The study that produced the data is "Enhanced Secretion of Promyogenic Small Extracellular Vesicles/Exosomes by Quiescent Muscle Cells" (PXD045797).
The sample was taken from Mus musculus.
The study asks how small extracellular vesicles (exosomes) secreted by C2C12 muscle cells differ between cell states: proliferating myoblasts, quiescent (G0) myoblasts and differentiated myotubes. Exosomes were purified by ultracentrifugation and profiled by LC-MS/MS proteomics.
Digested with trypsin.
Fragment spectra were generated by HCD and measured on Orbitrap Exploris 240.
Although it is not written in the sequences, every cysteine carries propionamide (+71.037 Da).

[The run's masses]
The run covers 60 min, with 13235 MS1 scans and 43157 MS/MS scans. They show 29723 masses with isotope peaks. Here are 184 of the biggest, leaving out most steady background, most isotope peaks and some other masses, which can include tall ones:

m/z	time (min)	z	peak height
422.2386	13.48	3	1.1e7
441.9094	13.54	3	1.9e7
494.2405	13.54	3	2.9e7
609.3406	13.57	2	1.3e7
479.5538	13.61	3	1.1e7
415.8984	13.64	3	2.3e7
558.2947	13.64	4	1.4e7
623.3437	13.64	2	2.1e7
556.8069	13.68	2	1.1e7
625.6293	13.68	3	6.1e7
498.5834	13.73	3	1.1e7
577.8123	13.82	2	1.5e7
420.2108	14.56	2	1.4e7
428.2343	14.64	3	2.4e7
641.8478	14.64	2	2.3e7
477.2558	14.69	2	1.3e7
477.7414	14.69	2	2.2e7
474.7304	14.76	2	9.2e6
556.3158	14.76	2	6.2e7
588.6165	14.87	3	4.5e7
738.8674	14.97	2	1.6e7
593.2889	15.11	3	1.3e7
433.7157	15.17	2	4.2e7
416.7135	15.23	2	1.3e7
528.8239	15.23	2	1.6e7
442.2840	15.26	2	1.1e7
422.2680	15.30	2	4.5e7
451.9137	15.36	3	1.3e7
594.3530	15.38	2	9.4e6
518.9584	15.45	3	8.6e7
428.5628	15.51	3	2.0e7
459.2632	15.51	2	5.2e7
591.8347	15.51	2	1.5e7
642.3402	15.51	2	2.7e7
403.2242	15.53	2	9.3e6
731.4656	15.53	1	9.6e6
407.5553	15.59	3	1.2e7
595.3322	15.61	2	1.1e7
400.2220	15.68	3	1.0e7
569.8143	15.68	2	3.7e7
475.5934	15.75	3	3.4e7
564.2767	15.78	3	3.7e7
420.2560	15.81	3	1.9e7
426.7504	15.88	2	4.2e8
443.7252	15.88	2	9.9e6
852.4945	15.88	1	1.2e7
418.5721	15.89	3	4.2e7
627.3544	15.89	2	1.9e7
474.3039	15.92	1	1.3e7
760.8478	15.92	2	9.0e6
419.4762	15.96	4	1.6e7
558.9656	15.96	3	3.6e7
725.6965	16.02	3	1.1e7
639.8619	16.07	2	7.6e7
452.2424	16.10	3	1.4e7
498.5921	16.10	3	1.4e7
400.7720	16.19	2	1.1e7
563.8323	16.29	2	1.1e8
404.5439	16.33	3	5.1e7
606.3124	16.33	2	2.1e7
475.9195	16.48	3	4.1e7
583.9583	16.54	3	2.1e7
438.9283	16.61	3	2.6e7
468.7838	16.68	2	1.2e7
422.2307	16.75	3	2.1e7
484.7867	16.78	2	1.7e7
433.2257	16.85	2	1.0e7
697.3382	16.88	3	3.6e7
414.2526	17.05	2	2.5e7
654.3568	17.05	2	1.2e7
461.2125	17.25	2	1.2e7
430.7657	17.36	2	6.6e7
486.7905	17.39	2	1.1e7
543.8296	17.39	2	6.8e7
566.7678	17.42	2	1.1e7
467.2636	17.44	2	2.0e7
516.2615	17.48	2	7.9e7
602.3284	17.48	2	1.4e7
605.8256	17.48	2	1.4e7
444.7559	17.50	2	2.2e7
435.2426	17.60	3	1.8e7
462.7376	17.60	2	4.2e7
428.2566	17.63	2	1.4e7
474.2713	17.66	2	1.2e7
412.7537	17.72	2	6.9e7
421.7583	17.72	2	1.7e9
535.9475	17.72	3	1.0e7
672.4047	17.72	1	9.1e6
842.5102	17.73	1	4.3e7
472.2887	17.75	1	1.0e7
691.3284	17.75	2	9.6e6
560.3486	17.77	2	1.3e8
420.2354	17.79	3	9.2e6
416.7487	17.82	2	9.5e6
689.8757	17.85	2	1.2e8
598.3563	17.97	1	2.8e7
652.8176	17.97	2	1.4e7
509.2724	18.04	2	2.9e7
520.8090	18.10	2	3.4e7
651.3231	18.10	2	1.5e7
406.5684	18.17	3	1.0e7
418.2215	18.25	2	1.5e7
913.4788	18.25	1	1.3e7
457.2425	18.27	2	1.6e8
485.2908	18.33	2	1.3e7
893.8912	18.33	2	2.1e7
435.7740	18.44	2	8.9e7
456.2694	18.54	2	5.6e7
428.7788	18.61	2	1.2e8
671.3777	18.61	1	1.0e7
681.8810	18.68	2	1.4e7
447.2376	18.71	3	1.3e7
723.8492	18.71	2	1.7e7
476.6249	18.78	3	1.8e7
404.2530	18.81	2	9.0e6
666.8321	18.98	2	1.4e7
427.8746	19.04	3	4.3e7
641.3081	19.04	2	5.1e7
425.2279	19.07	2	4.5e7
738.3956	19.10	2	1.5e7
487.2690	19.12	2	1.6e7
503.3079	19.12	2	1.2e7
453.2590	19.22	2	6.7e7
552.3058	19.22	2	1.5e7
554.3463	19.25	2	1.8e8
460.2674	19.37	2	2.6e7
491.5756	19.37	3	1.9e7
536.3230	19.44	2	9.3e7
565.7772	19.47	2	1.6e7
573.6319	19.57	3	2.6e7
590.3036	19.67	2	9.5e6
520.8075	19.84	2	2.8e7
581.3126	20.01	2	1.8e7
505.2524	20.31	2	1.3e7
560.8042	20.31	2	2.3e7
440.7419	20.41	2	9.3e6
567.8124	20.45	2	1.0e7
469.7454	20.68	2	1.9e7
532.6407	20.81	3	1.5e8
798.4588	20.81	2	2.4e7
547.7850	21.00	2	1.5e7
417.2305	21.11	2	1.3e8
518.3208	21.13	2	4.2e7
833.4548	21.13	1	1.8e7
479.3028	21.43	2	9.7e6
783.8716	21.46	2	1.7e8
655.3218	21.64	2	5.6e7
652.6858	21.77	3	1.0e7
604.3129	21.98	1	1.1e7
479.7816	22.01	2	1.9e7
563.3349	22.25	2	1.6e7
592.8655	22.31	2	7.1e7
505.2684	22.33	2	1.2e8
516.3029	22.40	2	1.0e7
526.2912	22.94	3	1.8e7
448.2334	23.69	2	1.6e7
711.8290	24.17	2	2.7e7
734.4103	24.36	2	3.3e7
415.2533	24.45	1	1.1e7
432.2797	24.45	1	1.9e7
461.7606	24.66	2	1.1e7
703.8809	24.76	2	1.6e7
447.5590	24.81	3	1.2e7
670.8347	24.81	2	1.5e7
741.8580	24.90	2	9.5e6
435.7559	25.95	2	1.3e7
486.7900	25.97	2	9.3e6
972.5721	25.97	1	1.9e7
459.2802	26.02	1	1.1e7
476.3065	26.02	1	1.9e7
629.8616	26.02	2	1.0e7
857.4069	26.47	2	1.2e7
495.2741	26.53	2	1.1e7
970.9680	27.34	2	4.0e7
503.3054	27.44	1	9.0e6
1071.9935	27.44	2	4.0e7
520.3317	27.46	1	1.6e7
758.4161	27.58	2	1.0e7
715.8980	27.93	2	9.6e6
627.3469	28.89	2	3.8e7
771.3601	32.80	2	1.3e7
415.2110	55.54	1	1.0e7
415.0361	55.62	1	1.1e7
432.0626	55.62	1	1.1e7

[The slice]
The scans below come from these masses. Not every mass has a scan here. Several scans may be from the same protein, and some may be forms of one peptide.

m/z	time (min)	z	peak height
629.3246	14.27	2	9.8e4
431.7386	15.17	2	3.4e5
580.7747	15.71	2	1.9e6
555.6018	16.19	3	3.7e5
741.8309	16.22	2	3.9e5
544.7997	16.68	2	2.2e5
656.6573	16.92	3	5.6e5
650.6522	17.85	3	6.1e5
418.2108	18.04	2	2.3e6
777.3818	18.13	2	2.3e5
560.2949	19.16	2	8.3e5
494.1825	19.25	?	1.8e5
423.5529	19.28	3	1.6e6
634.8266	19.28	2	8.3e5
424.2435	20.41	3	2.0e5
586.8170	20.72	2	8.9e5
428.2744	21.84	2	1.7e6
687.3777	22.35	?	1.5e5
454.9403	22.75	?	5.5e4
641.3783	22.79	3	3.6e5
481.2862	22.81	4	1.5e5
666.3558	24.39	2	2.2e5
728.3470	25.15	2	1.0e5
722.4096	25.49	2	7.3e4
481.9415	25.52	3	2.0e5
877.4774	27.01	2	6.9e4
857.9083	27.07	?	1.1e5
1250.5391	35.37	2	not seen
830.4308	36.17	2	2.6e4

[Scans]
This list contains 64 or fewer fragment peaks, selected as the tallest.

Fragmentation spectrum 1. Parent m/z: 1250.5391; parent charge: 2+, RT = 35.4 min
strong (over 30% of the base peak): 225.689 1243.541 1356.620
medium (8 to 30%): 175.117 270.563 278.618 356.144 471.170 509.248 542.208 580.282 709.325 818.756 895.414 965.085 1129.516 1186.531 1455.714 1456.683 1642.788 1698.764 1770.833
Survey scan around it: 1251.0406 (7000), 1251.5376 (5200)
Possible identities:
- [Acetyl]-M[Oxidation]APEEDAGGEVLGGSFWEAGNYR - 99%
Protein: Protein kinase C and casein kinase II substrate protein 3 (Pacsin3, Q99JB8)
Identified fragments:
- 175.12: y1
- 356.14: internal PEE
- 471.17: internal PEED
- 509.25: y4
- 542.21: internal PEEDA
- 580.28: y5
- 709.33: y6
- 895.41: y7
- 1129.52: y9
- 1186.53: y10
- 1243.54: y11
- 1356.62: y12
- 1455.71: y13
- 1698.76: y16

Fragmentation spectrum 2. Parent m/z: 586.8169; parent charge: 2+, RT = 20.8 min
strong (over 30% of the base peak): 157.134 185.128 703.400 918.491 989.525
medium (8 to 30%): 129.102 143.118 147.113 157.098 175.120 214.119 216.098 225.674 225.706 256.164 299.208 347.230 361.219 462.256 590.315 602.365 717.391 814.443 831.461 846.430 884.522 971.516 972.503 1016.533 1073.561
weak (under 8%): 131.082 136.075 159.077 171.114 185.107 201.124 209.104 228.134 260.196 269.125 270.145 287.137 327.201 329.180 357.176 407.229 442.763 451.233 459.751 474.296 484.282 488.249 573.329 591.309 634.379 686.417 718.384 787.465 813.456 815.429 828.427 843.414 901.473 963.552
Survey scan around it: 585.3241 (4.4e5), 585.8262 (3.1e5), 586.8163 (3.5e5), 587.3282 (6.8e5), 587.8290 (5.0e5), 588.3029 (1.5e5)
Possible identities:
- VGGLEDQLSVR - 99%
Protein: Cytokine receptor-like factor 1 (Crlf1, Q9JM58)
Identified fragments:
- 129.10: a2
- 157.10: b2
- 175.12: y1
- 214.12: b3
- 299.21: a4
- 327.20: b4
- 361.22: y3
- 474.30: y4
- 602.37: y5
- 717.39: y6
- 828.43: y7-H2O
- 846.43: y7
- 1016.53: y9
- 1073.56: y10

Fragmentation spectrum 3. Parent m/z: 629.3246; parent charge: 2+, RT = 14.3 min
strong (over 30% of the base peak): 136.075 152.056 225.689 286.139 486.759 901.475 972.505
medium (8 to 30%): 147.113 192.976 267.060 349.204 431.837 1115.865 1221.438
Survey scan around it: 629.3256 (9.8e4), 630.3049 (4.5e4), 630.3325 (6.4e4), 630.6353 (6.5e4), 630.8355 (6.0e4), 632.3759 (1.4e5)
Possible identities:
- DGLAGASSHITTK - 90%
Protein: GDNF family receptor alpha-1 (Gfra1, P97785)
Identified fragments:
- 147.11: y1
- 286.14: b3
- 349.20: y3
- 486.76: y10++
- 901.48: y9
- 972.51: y10

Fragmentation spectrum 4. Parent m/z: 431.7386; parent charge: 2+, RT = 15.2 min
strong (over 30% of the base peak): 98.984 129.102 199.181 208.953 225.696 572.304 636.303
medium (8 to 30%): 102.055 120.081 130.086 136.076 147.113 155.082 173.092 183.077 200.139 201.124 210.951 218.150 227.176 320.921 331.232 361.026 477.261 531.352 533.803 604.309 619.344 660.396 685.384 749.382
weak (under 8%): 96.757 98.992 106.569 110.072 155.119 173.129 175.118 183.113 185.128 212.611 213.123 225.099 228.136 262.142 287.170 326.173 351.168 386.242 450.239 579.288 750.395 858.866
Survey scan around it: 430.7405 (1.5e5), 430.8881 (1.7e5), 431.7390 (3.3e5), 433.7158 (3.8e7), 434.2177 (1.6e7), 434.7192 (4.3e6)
Possible identities:
- ILGEVGM[Oxidation]K - 99%
Protein: Peroxidasin homolog (Pxdn, Q3UQ28)
Identified fragments:
- 102.06: imm(E)
- 129.10: y1-H2O
- 130.09: y1-NH3
- 147.11: y1
- 199.18: a2
- 227.18: b2
- 287.17: y3-CH4SO
- 351.17: y3
- 386.24: y4-CH4SO
- 450.24: y4
- 572.30: y6-CH4SO
- 579.29: y5
- 636.30: y6
- 685.38: y7-CH4SO
- 749.38: y7

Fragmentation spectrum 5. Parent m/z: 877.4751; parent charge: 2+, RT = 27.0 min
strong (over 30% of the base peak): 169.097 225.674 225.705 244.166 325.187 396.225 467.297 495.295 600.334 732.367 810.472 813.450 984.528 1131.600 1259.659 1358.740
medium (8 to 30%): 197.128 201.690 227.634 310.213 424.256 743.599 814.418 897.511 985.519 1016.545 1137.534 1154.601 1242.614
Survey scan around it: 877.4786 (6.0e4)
Possible identities:
- APLNVQFSSPLPGEAVK - 99%
Protein: Filamin-B (Flnb, Q80X90)
Identified fragments:
- 169.10: b2
- 325.19: internal PLN
- 396.23: b4
- 424.26: internal PLNV
- 467.30: a5
- 495.30: b5
- 600.33: y6
- 810.47: y8
- 897.51: y9
- 984.53: y10
- 1131.60: y11
- 1154.60: b11
- 1242.61: y12-NH3
- 1259.66: y12
- 1358.74: y13

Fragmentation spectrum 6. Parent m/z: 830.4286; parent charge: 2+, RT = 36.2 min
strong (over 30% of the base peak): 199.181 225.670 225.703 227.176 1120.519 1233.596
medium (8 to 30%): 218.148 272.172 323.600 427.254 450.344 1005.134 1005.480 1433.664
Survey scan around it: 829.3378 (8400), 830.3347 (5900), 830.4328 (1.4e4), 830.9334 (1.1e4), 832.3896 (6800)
Possible identities:
- LLEALDDMLAQ[Deamidated]DIAK - 80%
Protein: EH domain-containing protein 2 (Ehd2, Q8BH64), if the peptide is right
Identified fragments:
- 199.18: a2
- 218.15: y2
- 227.18: b2
- 427.25: b4
- 1005.48: y9
- 1120.52: y10
- 1233.60: y11
- 1433.66: y13

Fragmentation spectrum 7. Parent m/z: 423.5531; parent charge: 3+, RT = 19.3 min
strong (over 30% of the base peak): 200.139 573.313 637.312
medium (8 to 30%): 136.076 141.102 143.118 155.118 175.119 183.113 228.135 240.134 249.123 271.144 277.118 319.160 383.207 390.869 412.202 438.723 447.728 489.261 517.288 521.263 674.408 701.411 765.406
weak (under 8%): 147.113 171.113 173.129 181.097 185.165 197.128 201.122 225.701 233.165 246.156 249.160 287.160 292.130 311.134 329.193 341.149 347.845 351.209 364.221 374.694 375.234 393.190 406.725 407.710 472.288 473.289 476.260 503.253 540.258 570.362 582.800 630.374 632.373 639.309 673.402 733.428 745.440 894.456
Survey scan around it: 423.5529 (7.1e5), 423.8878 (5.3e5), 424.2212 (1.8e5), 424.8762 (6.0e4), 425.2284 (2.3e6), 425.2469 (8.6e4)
Possible identities:
- NIFEKPFM[Oxidation]AR - 99%
Protein: Lactadherin (Mfge8, P21956)
Identified fragments:
- 175.12: y1
- 200.14: a2
- 228.14: b2
- 246.16: y2
- 249.12: internal FE-CO
- 277.12: internal FE
- 287.16: y5-CH4SO++
- 319.16: y5++
- 329.19: y3-CH4SO
- 347.85: y8+++
- 351.21: y6-CH4SO++
- 374.69: y6-NH3++
- 383.21: y6++
- 393.19: y3
- 438.72: y7-H2O++
- 447.73: y7++
- 476.26: y4-CH4SO
- 489.26: y8-CH4SO++
- 521.26: y8++
- 540.26: y4
- 573.31: y5-CH4SO
- 637.31: y5
- 701.41: y6-CH4SO
- 765.41: y6
- 894.46: y7

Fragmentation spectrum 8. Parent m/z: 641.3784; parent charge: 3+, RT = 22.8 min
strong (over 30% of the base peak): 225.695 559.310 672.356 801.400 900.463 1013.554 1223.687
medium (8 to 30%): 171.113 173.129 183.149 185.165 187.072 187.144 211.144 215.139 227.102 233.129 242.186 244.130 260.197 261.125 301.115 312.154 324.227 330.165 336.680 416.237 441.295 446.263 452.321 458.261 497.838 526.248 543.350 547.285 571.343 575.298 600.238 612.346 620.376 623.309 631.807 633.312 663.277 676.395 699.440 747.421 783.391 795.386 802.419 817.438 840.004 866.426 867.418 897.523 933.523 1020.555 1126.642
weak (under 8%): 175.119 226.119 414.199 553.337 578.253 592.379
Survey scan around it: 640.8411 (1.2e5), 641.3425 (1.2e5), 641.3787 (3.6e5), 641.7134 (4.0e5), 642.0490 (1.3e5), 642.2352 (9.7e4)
Possible identities:
- KDTIIKPLLVEPEGLEK - 95%
Identified fragments:
- 171.11: internal GL
- 183.15: internal PL-CO
- 187.14: internal TI-CO
- 211.14: internal PL
- 215.14: internal TI
- 226.12: b2-H2O
- 227.10: b2-NH3
- 242.19: internal IK
- 244.13: b2
- 312.15: internal DTI-H2O
- 324.23: internal PLL
- 330.17: internal DTI
- 336.68: y6++
- 446.26: y4
- 452.32: internal IIKP
- 458.26: b4
- 526.25: internal PEGLE
- 543.35: a5
- 553.34: b5-H2O
- 571.34: b5
- 575.30: y5
- 612.35: y11++
- 672.36: y6
- 676.40: y12++
- 699.44: b6
- 783.39: y7-H2O
- 801.40: y7
- 840.00: y15++
- 897.52: y16++
- 900.46: y8
- 1013.55: y9
- 1126.64: y10
- 1223.69: y11
Likely co-fragmented peptide: ADNLATQMLM[Oxidation]R, charge 2, m/z 640.31; its peaks: y1 175.12, b2 187.07, b3 301.12, b4 414.20, y6 795.39, y7 866.43

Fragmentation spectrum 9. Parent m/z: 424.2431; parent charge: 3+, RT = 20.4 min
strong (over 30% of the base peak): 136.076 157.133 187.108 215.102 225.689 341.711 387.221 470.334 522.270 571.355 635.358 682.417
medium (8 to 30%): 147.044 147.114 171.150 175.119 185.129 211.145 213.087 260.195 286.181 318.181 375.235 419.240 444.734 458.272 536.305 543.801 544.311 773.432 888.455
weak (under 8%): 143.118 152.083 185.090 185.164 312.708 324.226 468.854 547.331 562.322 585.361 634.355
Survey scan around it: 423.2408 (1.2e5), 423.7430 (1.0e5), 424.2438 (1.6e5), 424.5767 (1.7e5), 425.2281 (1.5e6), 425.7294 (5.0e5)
Possible identities:
- ALVVDPEKPFR - 99%
Protein: EH domain-containing protein 2 (Ehd2, Q8BH64)
Identified fragments:
- 157.13: a2
- 175.12: y1
- 185.13: b2
- 387.22: y6++
- 419.24: y3
- 444.73: y7++
- 543.80: y9++
- 547.33: y4
- 773.43: y6
- 888.46: y7

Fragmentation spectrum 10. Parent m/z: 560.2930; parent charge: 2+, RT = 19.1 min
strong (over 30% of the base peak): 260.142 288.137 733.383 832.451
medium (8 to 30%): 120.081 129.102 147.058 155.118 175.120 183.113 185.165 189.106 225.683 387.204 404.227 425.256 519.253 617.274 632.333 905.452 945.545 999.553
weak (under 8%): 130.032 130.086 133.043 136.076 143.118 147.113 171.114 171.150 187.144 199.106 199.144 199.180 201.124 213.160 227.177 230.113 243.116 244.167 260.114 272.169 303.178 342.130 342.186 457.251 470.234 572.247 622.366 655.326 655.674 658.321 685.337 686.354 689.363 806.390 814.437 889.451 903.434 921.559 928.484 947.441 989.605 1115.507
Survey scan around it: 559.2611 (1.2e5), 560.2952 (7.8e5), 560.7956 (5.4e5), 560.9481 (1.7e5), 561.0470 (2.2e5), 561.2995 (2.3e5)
Possible identities:
- CLVTLDTQR - 99%
Protein: Lactadherin (Mfge8, P21956)
Identified fragments:
- 147.06: a1
- 175.12: y1
- 183.11: internal VT-H2O
- 185.17: internal LV-CO
- 201.12: internal VT
- 213.16: internal LV
- 230.11: internal TQ
- 260.14: a2
- 288.14: b2
- 303.18: y2
- 387.20: b3
- 404.23: y3
- 470.23: b4-H2O
- 519.25: y4
- 632.33: y5
- 733.38: y6
- 814.44: y7-H2O
- 832.45: y7
- 945.55: y8

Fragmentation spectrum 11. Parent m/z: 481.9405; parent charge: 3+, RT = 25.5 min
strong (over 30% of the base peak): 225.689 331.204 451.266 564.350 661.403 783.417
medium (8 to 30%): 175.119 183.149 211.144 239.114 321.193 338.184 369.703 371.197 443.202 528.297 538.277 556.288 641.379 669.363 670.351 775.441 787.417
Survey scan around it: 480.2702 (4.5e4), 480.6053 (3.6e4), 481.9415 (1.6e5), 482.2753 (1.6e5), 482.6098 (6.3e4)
Possible identities:
- FGHTLINPLLYR - 99%
Protein: Peroxidasin homolog (Pxdn, Q3UQ28)
Identified fragments:
- 175.12: y1
- 183.15: internal PL-CO
- 211.14: internal PL
- 239.11: internal HT
- 331.20: y5++
- 338.18: y2
- 443.20: b4
- 451.27: y3
- 528.30: a5
- 538.28: b5-H2O
- 556.29: b5
- 564.35: y4
- 641.38: a6
- 661.40: y5
- 669.36: b6
- 775.44: y6
- 783.42: b7

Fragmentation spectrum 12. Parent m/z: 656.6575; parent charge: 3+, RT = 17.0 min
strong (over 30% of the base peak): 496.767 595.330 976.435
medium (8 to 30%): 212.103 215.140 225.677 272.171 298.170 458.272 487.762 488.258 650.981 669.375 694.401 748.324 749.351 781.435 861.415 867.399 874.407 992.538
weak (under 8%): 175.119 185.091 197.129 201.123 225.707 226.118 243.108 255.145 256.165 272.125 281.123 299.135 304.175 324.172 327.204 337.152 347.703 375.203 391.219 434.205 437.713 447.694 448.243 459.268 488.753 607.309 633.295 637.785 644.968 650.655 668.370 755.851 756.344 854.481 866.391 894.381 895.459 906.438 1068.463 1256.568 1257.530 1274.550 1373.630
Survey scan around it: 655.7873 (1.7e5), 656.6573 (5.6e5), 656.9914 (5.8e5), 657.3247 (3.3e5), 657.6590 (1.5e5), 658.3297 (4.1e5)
Possible identities:
- FRAEEDIDPNSVHSVPR - 99%
Protein: Fibulin-2 (Fbln2, P37889)
Identified fragments:
- 175.12: y1
- 197.13: internal VP
- 212.10: internal PN
- 255.15: y2-NH3
- 272.17: y2
- 281.12: internal PNS-H2O
- 298.17: y5++
- 299.14: internal PNS
- 304.18: b2
- 347.70: y6++
- 391.22: y7++
- 448.24: y8++
- 458.27: y4
- 487.76: y9-H2O++
- 488.26: y9-NH3++
- 496.77: y9++
- 595.33: y5
- 633.30: b5
- 637.79: b11++
- 650.66: parent-H2O+++
- 650.98: parent-NH3+++
- 694.40: y6
- 748.32: b6
- 755.85: b13++
- 781.44: y7
- 861.42: b7
- 895.46: y8
- 976.44: b8
- 992.54: y9
- 1256.57: b11-H2O
- 1257.53: b11-NH3
- 1274.55: b11
- 1373.63: b12

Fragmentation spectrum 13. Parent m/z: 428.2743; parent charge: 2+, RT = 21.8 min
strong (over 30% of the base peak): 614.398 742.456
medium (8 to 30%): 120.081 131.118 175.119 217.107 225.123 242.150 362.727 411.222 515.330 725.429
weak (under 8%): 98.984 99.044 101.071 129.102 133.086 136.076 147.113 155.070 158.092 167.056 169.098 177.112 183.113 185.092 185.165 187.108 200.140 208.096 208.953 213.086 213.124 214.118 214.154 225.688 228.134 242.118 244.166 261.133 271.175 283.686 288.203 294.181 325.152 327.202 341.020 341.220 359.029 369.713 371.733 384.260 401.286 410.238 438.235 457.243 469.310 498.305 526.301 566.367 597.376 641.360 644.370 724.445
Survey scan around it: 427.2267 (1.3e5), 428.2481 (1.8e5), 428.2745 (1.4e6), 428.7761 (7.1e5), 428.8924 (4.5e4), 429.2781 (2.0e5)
Possible identities:
- IQVNLLR - 99%
Protein: Lactadherin (Mfge8, P21956)
Identified fragments:
- 101.07: imm(Q)
- 158.09: y1-NH3
- 175.12: y1
- 200.14: internal QV-CO
- 214.12: internal VN
- 214.15: a2
- 225.12: b2-NH3
- 228.13: internal QV
- 242.15: b2
- 271.18: y2-NH3
- 288.20: y2
- 327.20: internal VNL
- 341.22: b3
- 371.73: y6++
- 384.26: y3-NH3
- 401.29: y3
- 438.24: b4-NH3
- 498.31: y4-NH3
- 515.33: y4
- 597.38: y5-NH3
- 614.40: y5
- 725.43: y6-NH3
- 742.46: y6

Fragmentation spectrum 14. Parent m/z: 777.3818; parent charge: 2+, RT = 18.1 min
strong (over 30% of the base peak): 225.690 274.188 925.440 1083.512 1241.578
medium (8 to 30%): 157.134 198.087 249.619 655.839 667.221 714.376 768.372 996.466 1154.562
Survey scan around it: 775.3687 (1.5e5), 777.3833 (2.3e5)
Possible identities:
- AAASVSAASDSQFSVR - 85%
Protein: Centrosomal protein 57 (Cep57, D6RDE1)
Identified fragments:
- 274.19: y2
- 768.37: parent-H2O++
- 925.44: y8
- 996.47: y9
- 1154.56: y11

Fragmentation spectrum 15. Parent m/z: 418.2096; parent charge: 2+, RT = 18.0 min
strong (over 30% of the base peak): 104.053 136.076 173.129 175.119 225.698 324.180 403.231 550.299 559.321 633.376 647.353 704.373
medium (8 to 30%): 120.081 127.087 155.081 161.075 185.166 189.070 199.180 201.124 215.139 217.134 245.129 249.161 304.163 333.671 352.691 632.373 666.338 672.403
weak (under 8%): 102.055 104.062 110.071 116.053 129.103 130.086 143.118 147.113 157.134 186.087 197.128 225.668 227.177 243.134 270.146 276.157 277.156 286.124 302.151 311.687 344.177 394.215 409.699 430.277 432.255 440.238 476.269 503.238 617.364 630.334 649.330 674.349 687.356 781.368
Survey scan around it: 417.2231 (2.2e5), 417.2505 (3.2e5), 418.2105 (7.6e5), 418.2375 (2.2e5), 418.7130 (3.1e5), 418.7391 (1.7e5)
Possible identities:
- MGPFVER - 99%
Protein: EH domain-containing protein 2 (Ehd2, Q8BH64)
Identified fragments:
- 102.06: imm(E)
- 104.05: imm(M)
- 120.08: imm(F)
- 127.09: internal GP-CO
- 155.08: internal GP
- 161.08: a2
- 175.12: y1
- 189.07: b2
- 217.13: internal PF-CO
- 245.13: internal PF
- 286.12: b3
- 302.15: internal GPF
- 304.16: y2
- 324.18: y5++
- 344.18: y6-NH3++
- 352.69: y6++
- 403.23: y3
- 409.70: parent-NH3++
- 550.30: y4
- 647.35: y5
- 704.37: y6

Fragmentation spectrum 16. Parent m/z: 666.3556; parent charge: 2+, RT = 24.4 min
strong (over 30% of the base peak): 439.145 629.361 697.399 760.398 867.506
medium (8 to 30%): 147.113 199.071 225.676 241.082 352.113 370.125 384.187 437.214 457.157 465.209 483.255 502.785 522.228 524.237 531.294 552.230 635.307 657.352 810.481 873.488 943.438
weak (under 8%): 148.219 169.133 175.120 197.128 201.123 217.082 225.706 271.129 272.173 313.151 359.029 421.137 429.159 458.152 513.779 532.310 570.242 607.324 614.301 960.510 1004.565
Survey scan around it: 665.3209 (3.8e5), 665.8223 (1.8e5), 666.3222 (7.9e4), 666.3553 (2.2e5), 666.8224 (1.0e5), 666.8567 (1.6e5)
Possible identities:
- [Formyl]-LEGHGLPTNLPR - 85%
Protein: EH domain-containing protein 2 (Ehd2, Q8BH64)
Identified fragments:
- 175.12: y1
- 271.13: b2
- 272.17: y2
- 313.15: internal PTN
- 437.21: a4
- 465.21: b4
- 502.79: y9++
- 522.23: b5
- 531.29: y10++
- 607.32: a6
- 635.31: b6
- 657.35: parent-H2O++
- 697.40: y6
- 810.48: y7
- 867.51: y8
- 1004.57: y9

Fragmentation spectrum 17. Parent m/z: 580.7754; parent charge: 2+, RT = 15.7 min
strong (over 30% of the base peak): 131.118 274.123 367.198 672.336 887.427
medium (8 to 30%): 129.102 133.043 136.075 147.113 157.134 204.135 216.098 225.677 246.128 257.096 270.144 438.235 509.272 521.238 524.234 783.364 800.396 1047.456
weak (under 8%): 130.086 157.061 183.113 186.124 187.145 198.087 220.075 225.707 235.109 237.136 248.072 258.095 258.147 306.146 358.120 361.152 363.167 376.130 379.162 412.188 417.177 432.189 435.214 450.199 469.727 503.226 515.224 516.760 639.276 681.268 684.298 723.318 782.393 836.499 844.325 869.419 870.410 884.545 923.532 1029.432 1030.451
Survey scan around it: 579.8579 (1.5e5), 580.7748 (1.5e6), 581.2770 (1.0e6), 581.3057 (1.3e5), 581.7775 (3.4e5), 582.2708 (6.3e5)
Possible identities:
- VCSQYAAYGK - 99%
Protein: Vitamin D-binding protein (Gc, P21614)
Identified fragments:
- 129.10: y1-H2O
- 130.09: y1-NH3
- 136.08: imm(Y)
- 147.11: y1
- 186.12: y2-H2O
- 198.09: internal SQ-H2O
- 204.14: y2
- 216.10: internal SQ
- 235.11: internal YA
- 246.13: a2
- 274.12: b2
- 306.15: internal YAA
- 361.15: b3
- 363.17: internal QYA
- 367.20: y3
- 379.16: internal SQY
- 435.21: y8-H2O++
- 438.24: y4
- 450.20: internal SQYA
- 509.27: y5
- 672.34: y6
- 723.32: b6
- 783.36: y7-NH3
- 800.40: y7
- 869.42: y8-H2O
- 887.43: y8

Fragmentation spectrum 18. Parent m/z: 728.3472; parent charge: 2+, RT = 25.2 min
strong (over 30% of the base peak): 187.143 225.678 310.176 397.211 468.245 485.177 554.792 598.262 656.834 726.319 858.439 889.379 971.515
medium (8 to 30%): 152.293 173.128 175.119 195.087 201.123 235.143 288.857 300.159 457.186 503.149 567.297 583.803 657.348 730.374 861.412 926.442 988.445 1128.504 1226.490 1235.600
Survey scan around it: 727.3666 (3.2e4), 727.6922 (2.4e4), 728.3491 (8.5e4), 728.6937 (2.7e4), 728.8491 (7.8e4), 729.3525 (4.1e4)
Possible identities:
- [Formyl]-DFGHIQYVASYK - 85%
Protein: Lactadherin (Mfge8, P21956)
Identified fragments:
- 195.09: internal GH
- 310.18: y2
- 397.21: y3
- 457.19: a4
- 468.25: y4
- 485.18: b4
- 554.79: y9++
- 598.26: b5
- 656.83: y11++
- 726.32: b6
- 730.37: y6
- 858.44: y7
- 889.38: b7
- 971.52: y8
- 988.45: b8
- 1128.50: b10-H2O

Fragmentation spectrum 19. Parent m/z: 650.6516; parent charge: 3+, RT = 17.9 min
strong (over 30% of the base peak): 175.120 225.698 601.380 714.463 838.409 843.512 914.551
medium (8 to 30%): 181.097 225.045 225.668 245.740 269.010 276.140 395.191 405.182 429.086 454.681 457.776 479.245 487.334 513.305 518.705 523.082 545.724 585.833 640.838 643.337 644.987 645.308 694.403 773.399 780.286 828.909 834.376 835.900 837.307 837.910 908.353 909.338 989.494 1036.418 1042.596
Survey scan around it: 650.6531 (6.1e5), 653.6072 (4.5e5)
Possible identities:
- M[Oxidation]KEEMDGAQAELNALKR - 99%
Protein: Tumor susceptibility gene 101 protein (Tsg101, Q61187)
Identified fragments:
- 175.12: y1
- 276.14: b2
- 405.18: b3
- 454.68: b8++
- 457.78: y8++
- 487.33: y4
- 518.71: b9++
- 545.72: b10-NH3++
- 585.83: y11++
- 601.38: y5
- 643.34: y12++
- 644.99: parent-NH3+++
- 714.46: y6
- 773.40: y14++
- 780.29: b6
- 828.91: y15-H2O++
- 837.31: b7
- 837.91: y15++
- 838.41: y15++ M+1
- 843.51: y7
- 908.35: b8
- 914.55: y8
- 1036.42: b9
- 1042.60: y9

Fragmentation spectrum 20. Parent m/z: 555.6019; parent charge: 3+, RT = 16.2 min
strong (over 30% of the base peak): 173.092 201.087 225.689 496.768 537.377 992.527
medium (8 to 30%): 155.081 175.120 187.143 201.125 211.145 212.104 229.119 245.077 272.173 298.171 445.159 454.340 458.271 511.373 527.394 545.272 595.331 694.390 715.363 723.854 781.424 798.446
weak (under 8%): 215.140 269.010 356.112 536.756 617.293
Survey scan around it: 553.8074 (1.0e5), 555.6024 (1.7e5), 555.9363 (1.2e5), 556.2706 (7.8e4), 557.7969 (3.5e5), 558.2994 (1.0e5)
Compared with scan 12, the neutral mass is about 303.17 Da lighter. Shared peaks include that scan's y2, y4, y5, y5++, y6, y7, y9 and y9++. Shifted by that mass: that scan's b6 to 445.16 (b4 here).
Possible identities:
- AEEDIDPNSVHSVPR - 99%
Protein: Fibulin-2 (Fbln2, P37889)
Identified fragments:
- 173.09: a2
- 175.12: y1
- 201.09: b2
- 201.13: internal DI-CO
- 212.10: internal PN
- 229.12: internal DI
- 245.08: internal ED
- 272.17: y2
- 298.17: y5++
- 445.16: b4
- 458.27: y4
- 496.77: y9++
- 545.27: y10-H2O++
- 595.33: y5
- 694.39: y6
- 723.85: y13-H2O++
- 781.42: y7
- 992.53: y9

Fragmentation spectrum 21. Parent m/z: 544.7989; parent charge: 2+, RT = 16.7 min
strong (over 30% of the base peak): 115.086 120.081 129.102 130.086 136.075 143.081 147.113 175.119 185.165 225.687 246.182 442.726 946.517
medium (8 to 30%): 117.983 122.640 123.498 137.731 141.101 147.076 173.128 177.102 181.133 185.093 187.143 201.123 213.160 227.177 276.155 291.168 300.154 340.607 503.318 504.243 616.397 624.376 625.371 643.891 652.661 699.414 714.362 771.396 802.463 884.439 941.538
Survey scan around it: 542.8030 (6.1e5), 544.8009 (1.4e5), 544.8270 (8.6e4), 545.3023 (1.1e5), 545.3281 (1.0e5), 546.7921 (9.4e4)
Possible identities:
- AAGSGELGVTVK - 85%
Protein: Filamin-B (Flnb, Q80X90)
Identified fragments:
- 115.09: a2
- 129.10: y1-H2O
- 130.09: y1-NH3
- 143.08: b2
- 147.11: y1
- 246.18: y2
- 300.15: internal GEL
- 503.32: y5
- 616.40: y6
- 802.46: y8
- 946.52: y10

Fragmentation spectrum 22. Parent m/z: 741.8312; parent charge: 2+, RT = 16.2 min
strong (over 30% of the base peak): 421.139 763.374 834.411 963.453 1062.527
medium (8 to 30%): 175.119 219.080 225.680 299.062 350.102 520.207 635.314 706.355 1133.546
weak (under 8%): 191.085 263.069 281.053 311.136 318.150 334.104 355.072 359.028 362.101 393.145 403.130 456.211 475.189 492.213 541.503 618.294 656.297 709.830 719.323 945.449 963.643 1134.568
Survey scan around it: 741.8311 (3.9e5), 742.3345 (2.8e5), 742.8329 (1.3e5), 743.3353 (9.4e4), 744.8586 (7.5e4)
Possible identities:
- SDM[Oxidation]AVEAGAPYAER - 99%
Protein: Immunoglobulin superfamily member 8 (Igsf8, Q8R366)
Identified fragments:
- 175.12: y1
- 191.09: internal M[Oxidation]A-CO
- 219.08: internal M[Oxidation]A
- 263.07: internal DM[Oxidation]
- 318.15: internal M[Oxidation]AV
- 350.10: b3
- 393.15: a4
- 403.13: b4-H2O
- 421.14: b4
- 456.21: b5-CH4SO
- 492.21: a5
- 520.21: b5
- 618.29: y5-NH3
- 635.31: y5
- 706.36: y6
- 709.83: parent-CH4SO++
- 763.37: y7
- 834.41: y8
- 945.45: y9-H2O
- 963.45: y9
- 1062.53: y10

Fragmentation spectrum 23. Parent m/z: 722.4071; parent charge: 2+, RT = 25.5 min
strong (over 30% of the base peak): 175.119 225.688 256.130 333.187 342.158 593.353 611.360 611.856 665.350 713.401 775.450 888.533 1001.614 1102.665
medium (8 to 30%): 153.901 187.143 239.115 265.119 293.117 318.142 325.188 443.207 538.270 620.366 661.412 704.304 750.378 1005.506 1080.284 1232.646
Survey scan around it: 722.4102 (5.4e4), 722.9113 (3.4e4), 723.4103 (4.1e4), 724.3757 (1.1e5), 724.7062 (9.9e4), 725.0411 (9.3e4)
The same neutral mass as scan 11, at another charge and at about the same time. Shared peaks include that scan's b4, y1, y5 and y6.
Possible identities:
- FGHTLINPLLYR - 99%
Protein: Peroxidasin homolog (Pxdn, Q3UQ28)
Identified fragments:
- 175.12: y1
- 239.12: internal HT
- 325.19: internal INP
- 342.16: b3
- 443.21: b4
- 611.36: y10-H2O++
- 611.86: y10-NH3++
- 620.37: y10++
- 661.41: y5
- 713.40: parent-H2O++
- 775.45: y6
- 888.53: y7
- 1001.61: y8
- 1102.67: y9

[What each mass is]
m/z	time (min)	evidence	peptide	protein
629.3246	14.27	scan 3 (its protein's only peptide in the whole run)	DGLAGASSHITTK	Gfra1 (rests on one peptide)
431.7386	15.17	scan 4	ILGEVGM[Oxidation]K	Pxdn
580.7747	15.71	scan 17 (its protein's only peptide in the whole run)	VCSQYAAYGK	Gc (rests on one peptide)
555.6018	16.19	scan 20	AEEDIDPNSVHSVPR	Fbln2
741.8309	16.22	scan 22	SDM[Oxidation]AVEAGAPYAER	Igsf8
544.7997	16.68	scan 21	AAGSGELGVTVK	Flnb
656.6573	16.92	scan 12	FRAEEDIDPNSVHSVPR	Fbln2
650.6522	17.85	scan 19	M[Oxidation]KEEMDGAQAELNALKR	Tsg101
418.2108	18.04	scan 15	MGPFVER	Ehd2
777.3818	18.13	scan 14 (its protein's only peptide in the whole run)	AAASVSAASDSQFSVR	Cep57 (rests on one peptide)
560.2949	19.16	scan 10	CLVTLDTQR	Mfge8
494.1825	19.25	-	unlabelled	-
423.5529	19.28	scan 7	NIFEKPFM[Oxidation]AR	Mfge8
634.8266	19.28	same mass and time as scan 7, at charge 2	NIFEKPFM[Oxidation]AR	Mfge8
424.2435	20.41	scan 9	ALVVDPEKPFR	Ehd2
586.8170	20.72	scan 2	VGGLEDQLSVR	Crlf1
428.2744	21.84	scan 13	IQVNLLR	Mfge8
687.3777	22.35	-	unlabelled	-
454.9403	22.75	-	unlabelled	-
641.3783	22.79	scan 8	KDTIIKPLLVEPEGLEK	-
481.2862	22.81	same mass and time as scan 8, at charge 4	KDTIIKPLLVEPEGLEK	-
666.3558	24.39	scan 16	[Formyl]-LEGHGLPTNLPR	Ehd2
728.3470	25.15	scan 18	[Formyl]-DFGHIQYVASYK	Mfge8
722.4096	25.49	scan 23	FGHTLINPLLYR	Pxdn
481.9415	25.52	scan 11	FGHTLINPLLYR	Pxdn
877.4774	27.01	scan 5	APLNVQFSSPLPGEAVK	Flnb
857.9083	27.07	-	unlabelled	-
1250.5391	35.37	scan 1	[Acetyl]-M[Oxidation]APEEDAGGEVLGGSFWEAGNYR	Pacsin3
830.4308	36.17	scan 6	LLEALDDMLAQ[Deamidated]DIAK (uncertain)	Ehd2, if the peptide is right

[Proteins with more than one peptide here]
- Scans 4, 11 and 23: 2 peptides of Peroxidasin homolog (Pxdn, Q3UQ28). These scans cover residues 1035-1042 and 1069-1080 of its 1475 residues.
- Scans 5 and 21: 2 peptides of Filamin-B (Flnb, Q80X90). These scans cover residues 481-492 and 878-894 of its 2602 residues.
- Scans 7, 10, 13 and 18: 4 peptides of Lactadherin (Mfge8, P21956). These scans cover residues 79-87, 206-212, 387-398 and 432-441 of its 463 residues.
- Scans 9, 15 and 16: 3 peptides of EH domain-containing protein 2 (Ehd2, Q8BH64). These scans cover residues 113-123, 419-425 and 517-528 of its 543 residues. Scan 6 may belong here too.
- Scans 12 and 20: 2 peptides of Fibulin-2 (Fbln2, P37889). These scans cover residues 405-421 of its 1221 residues.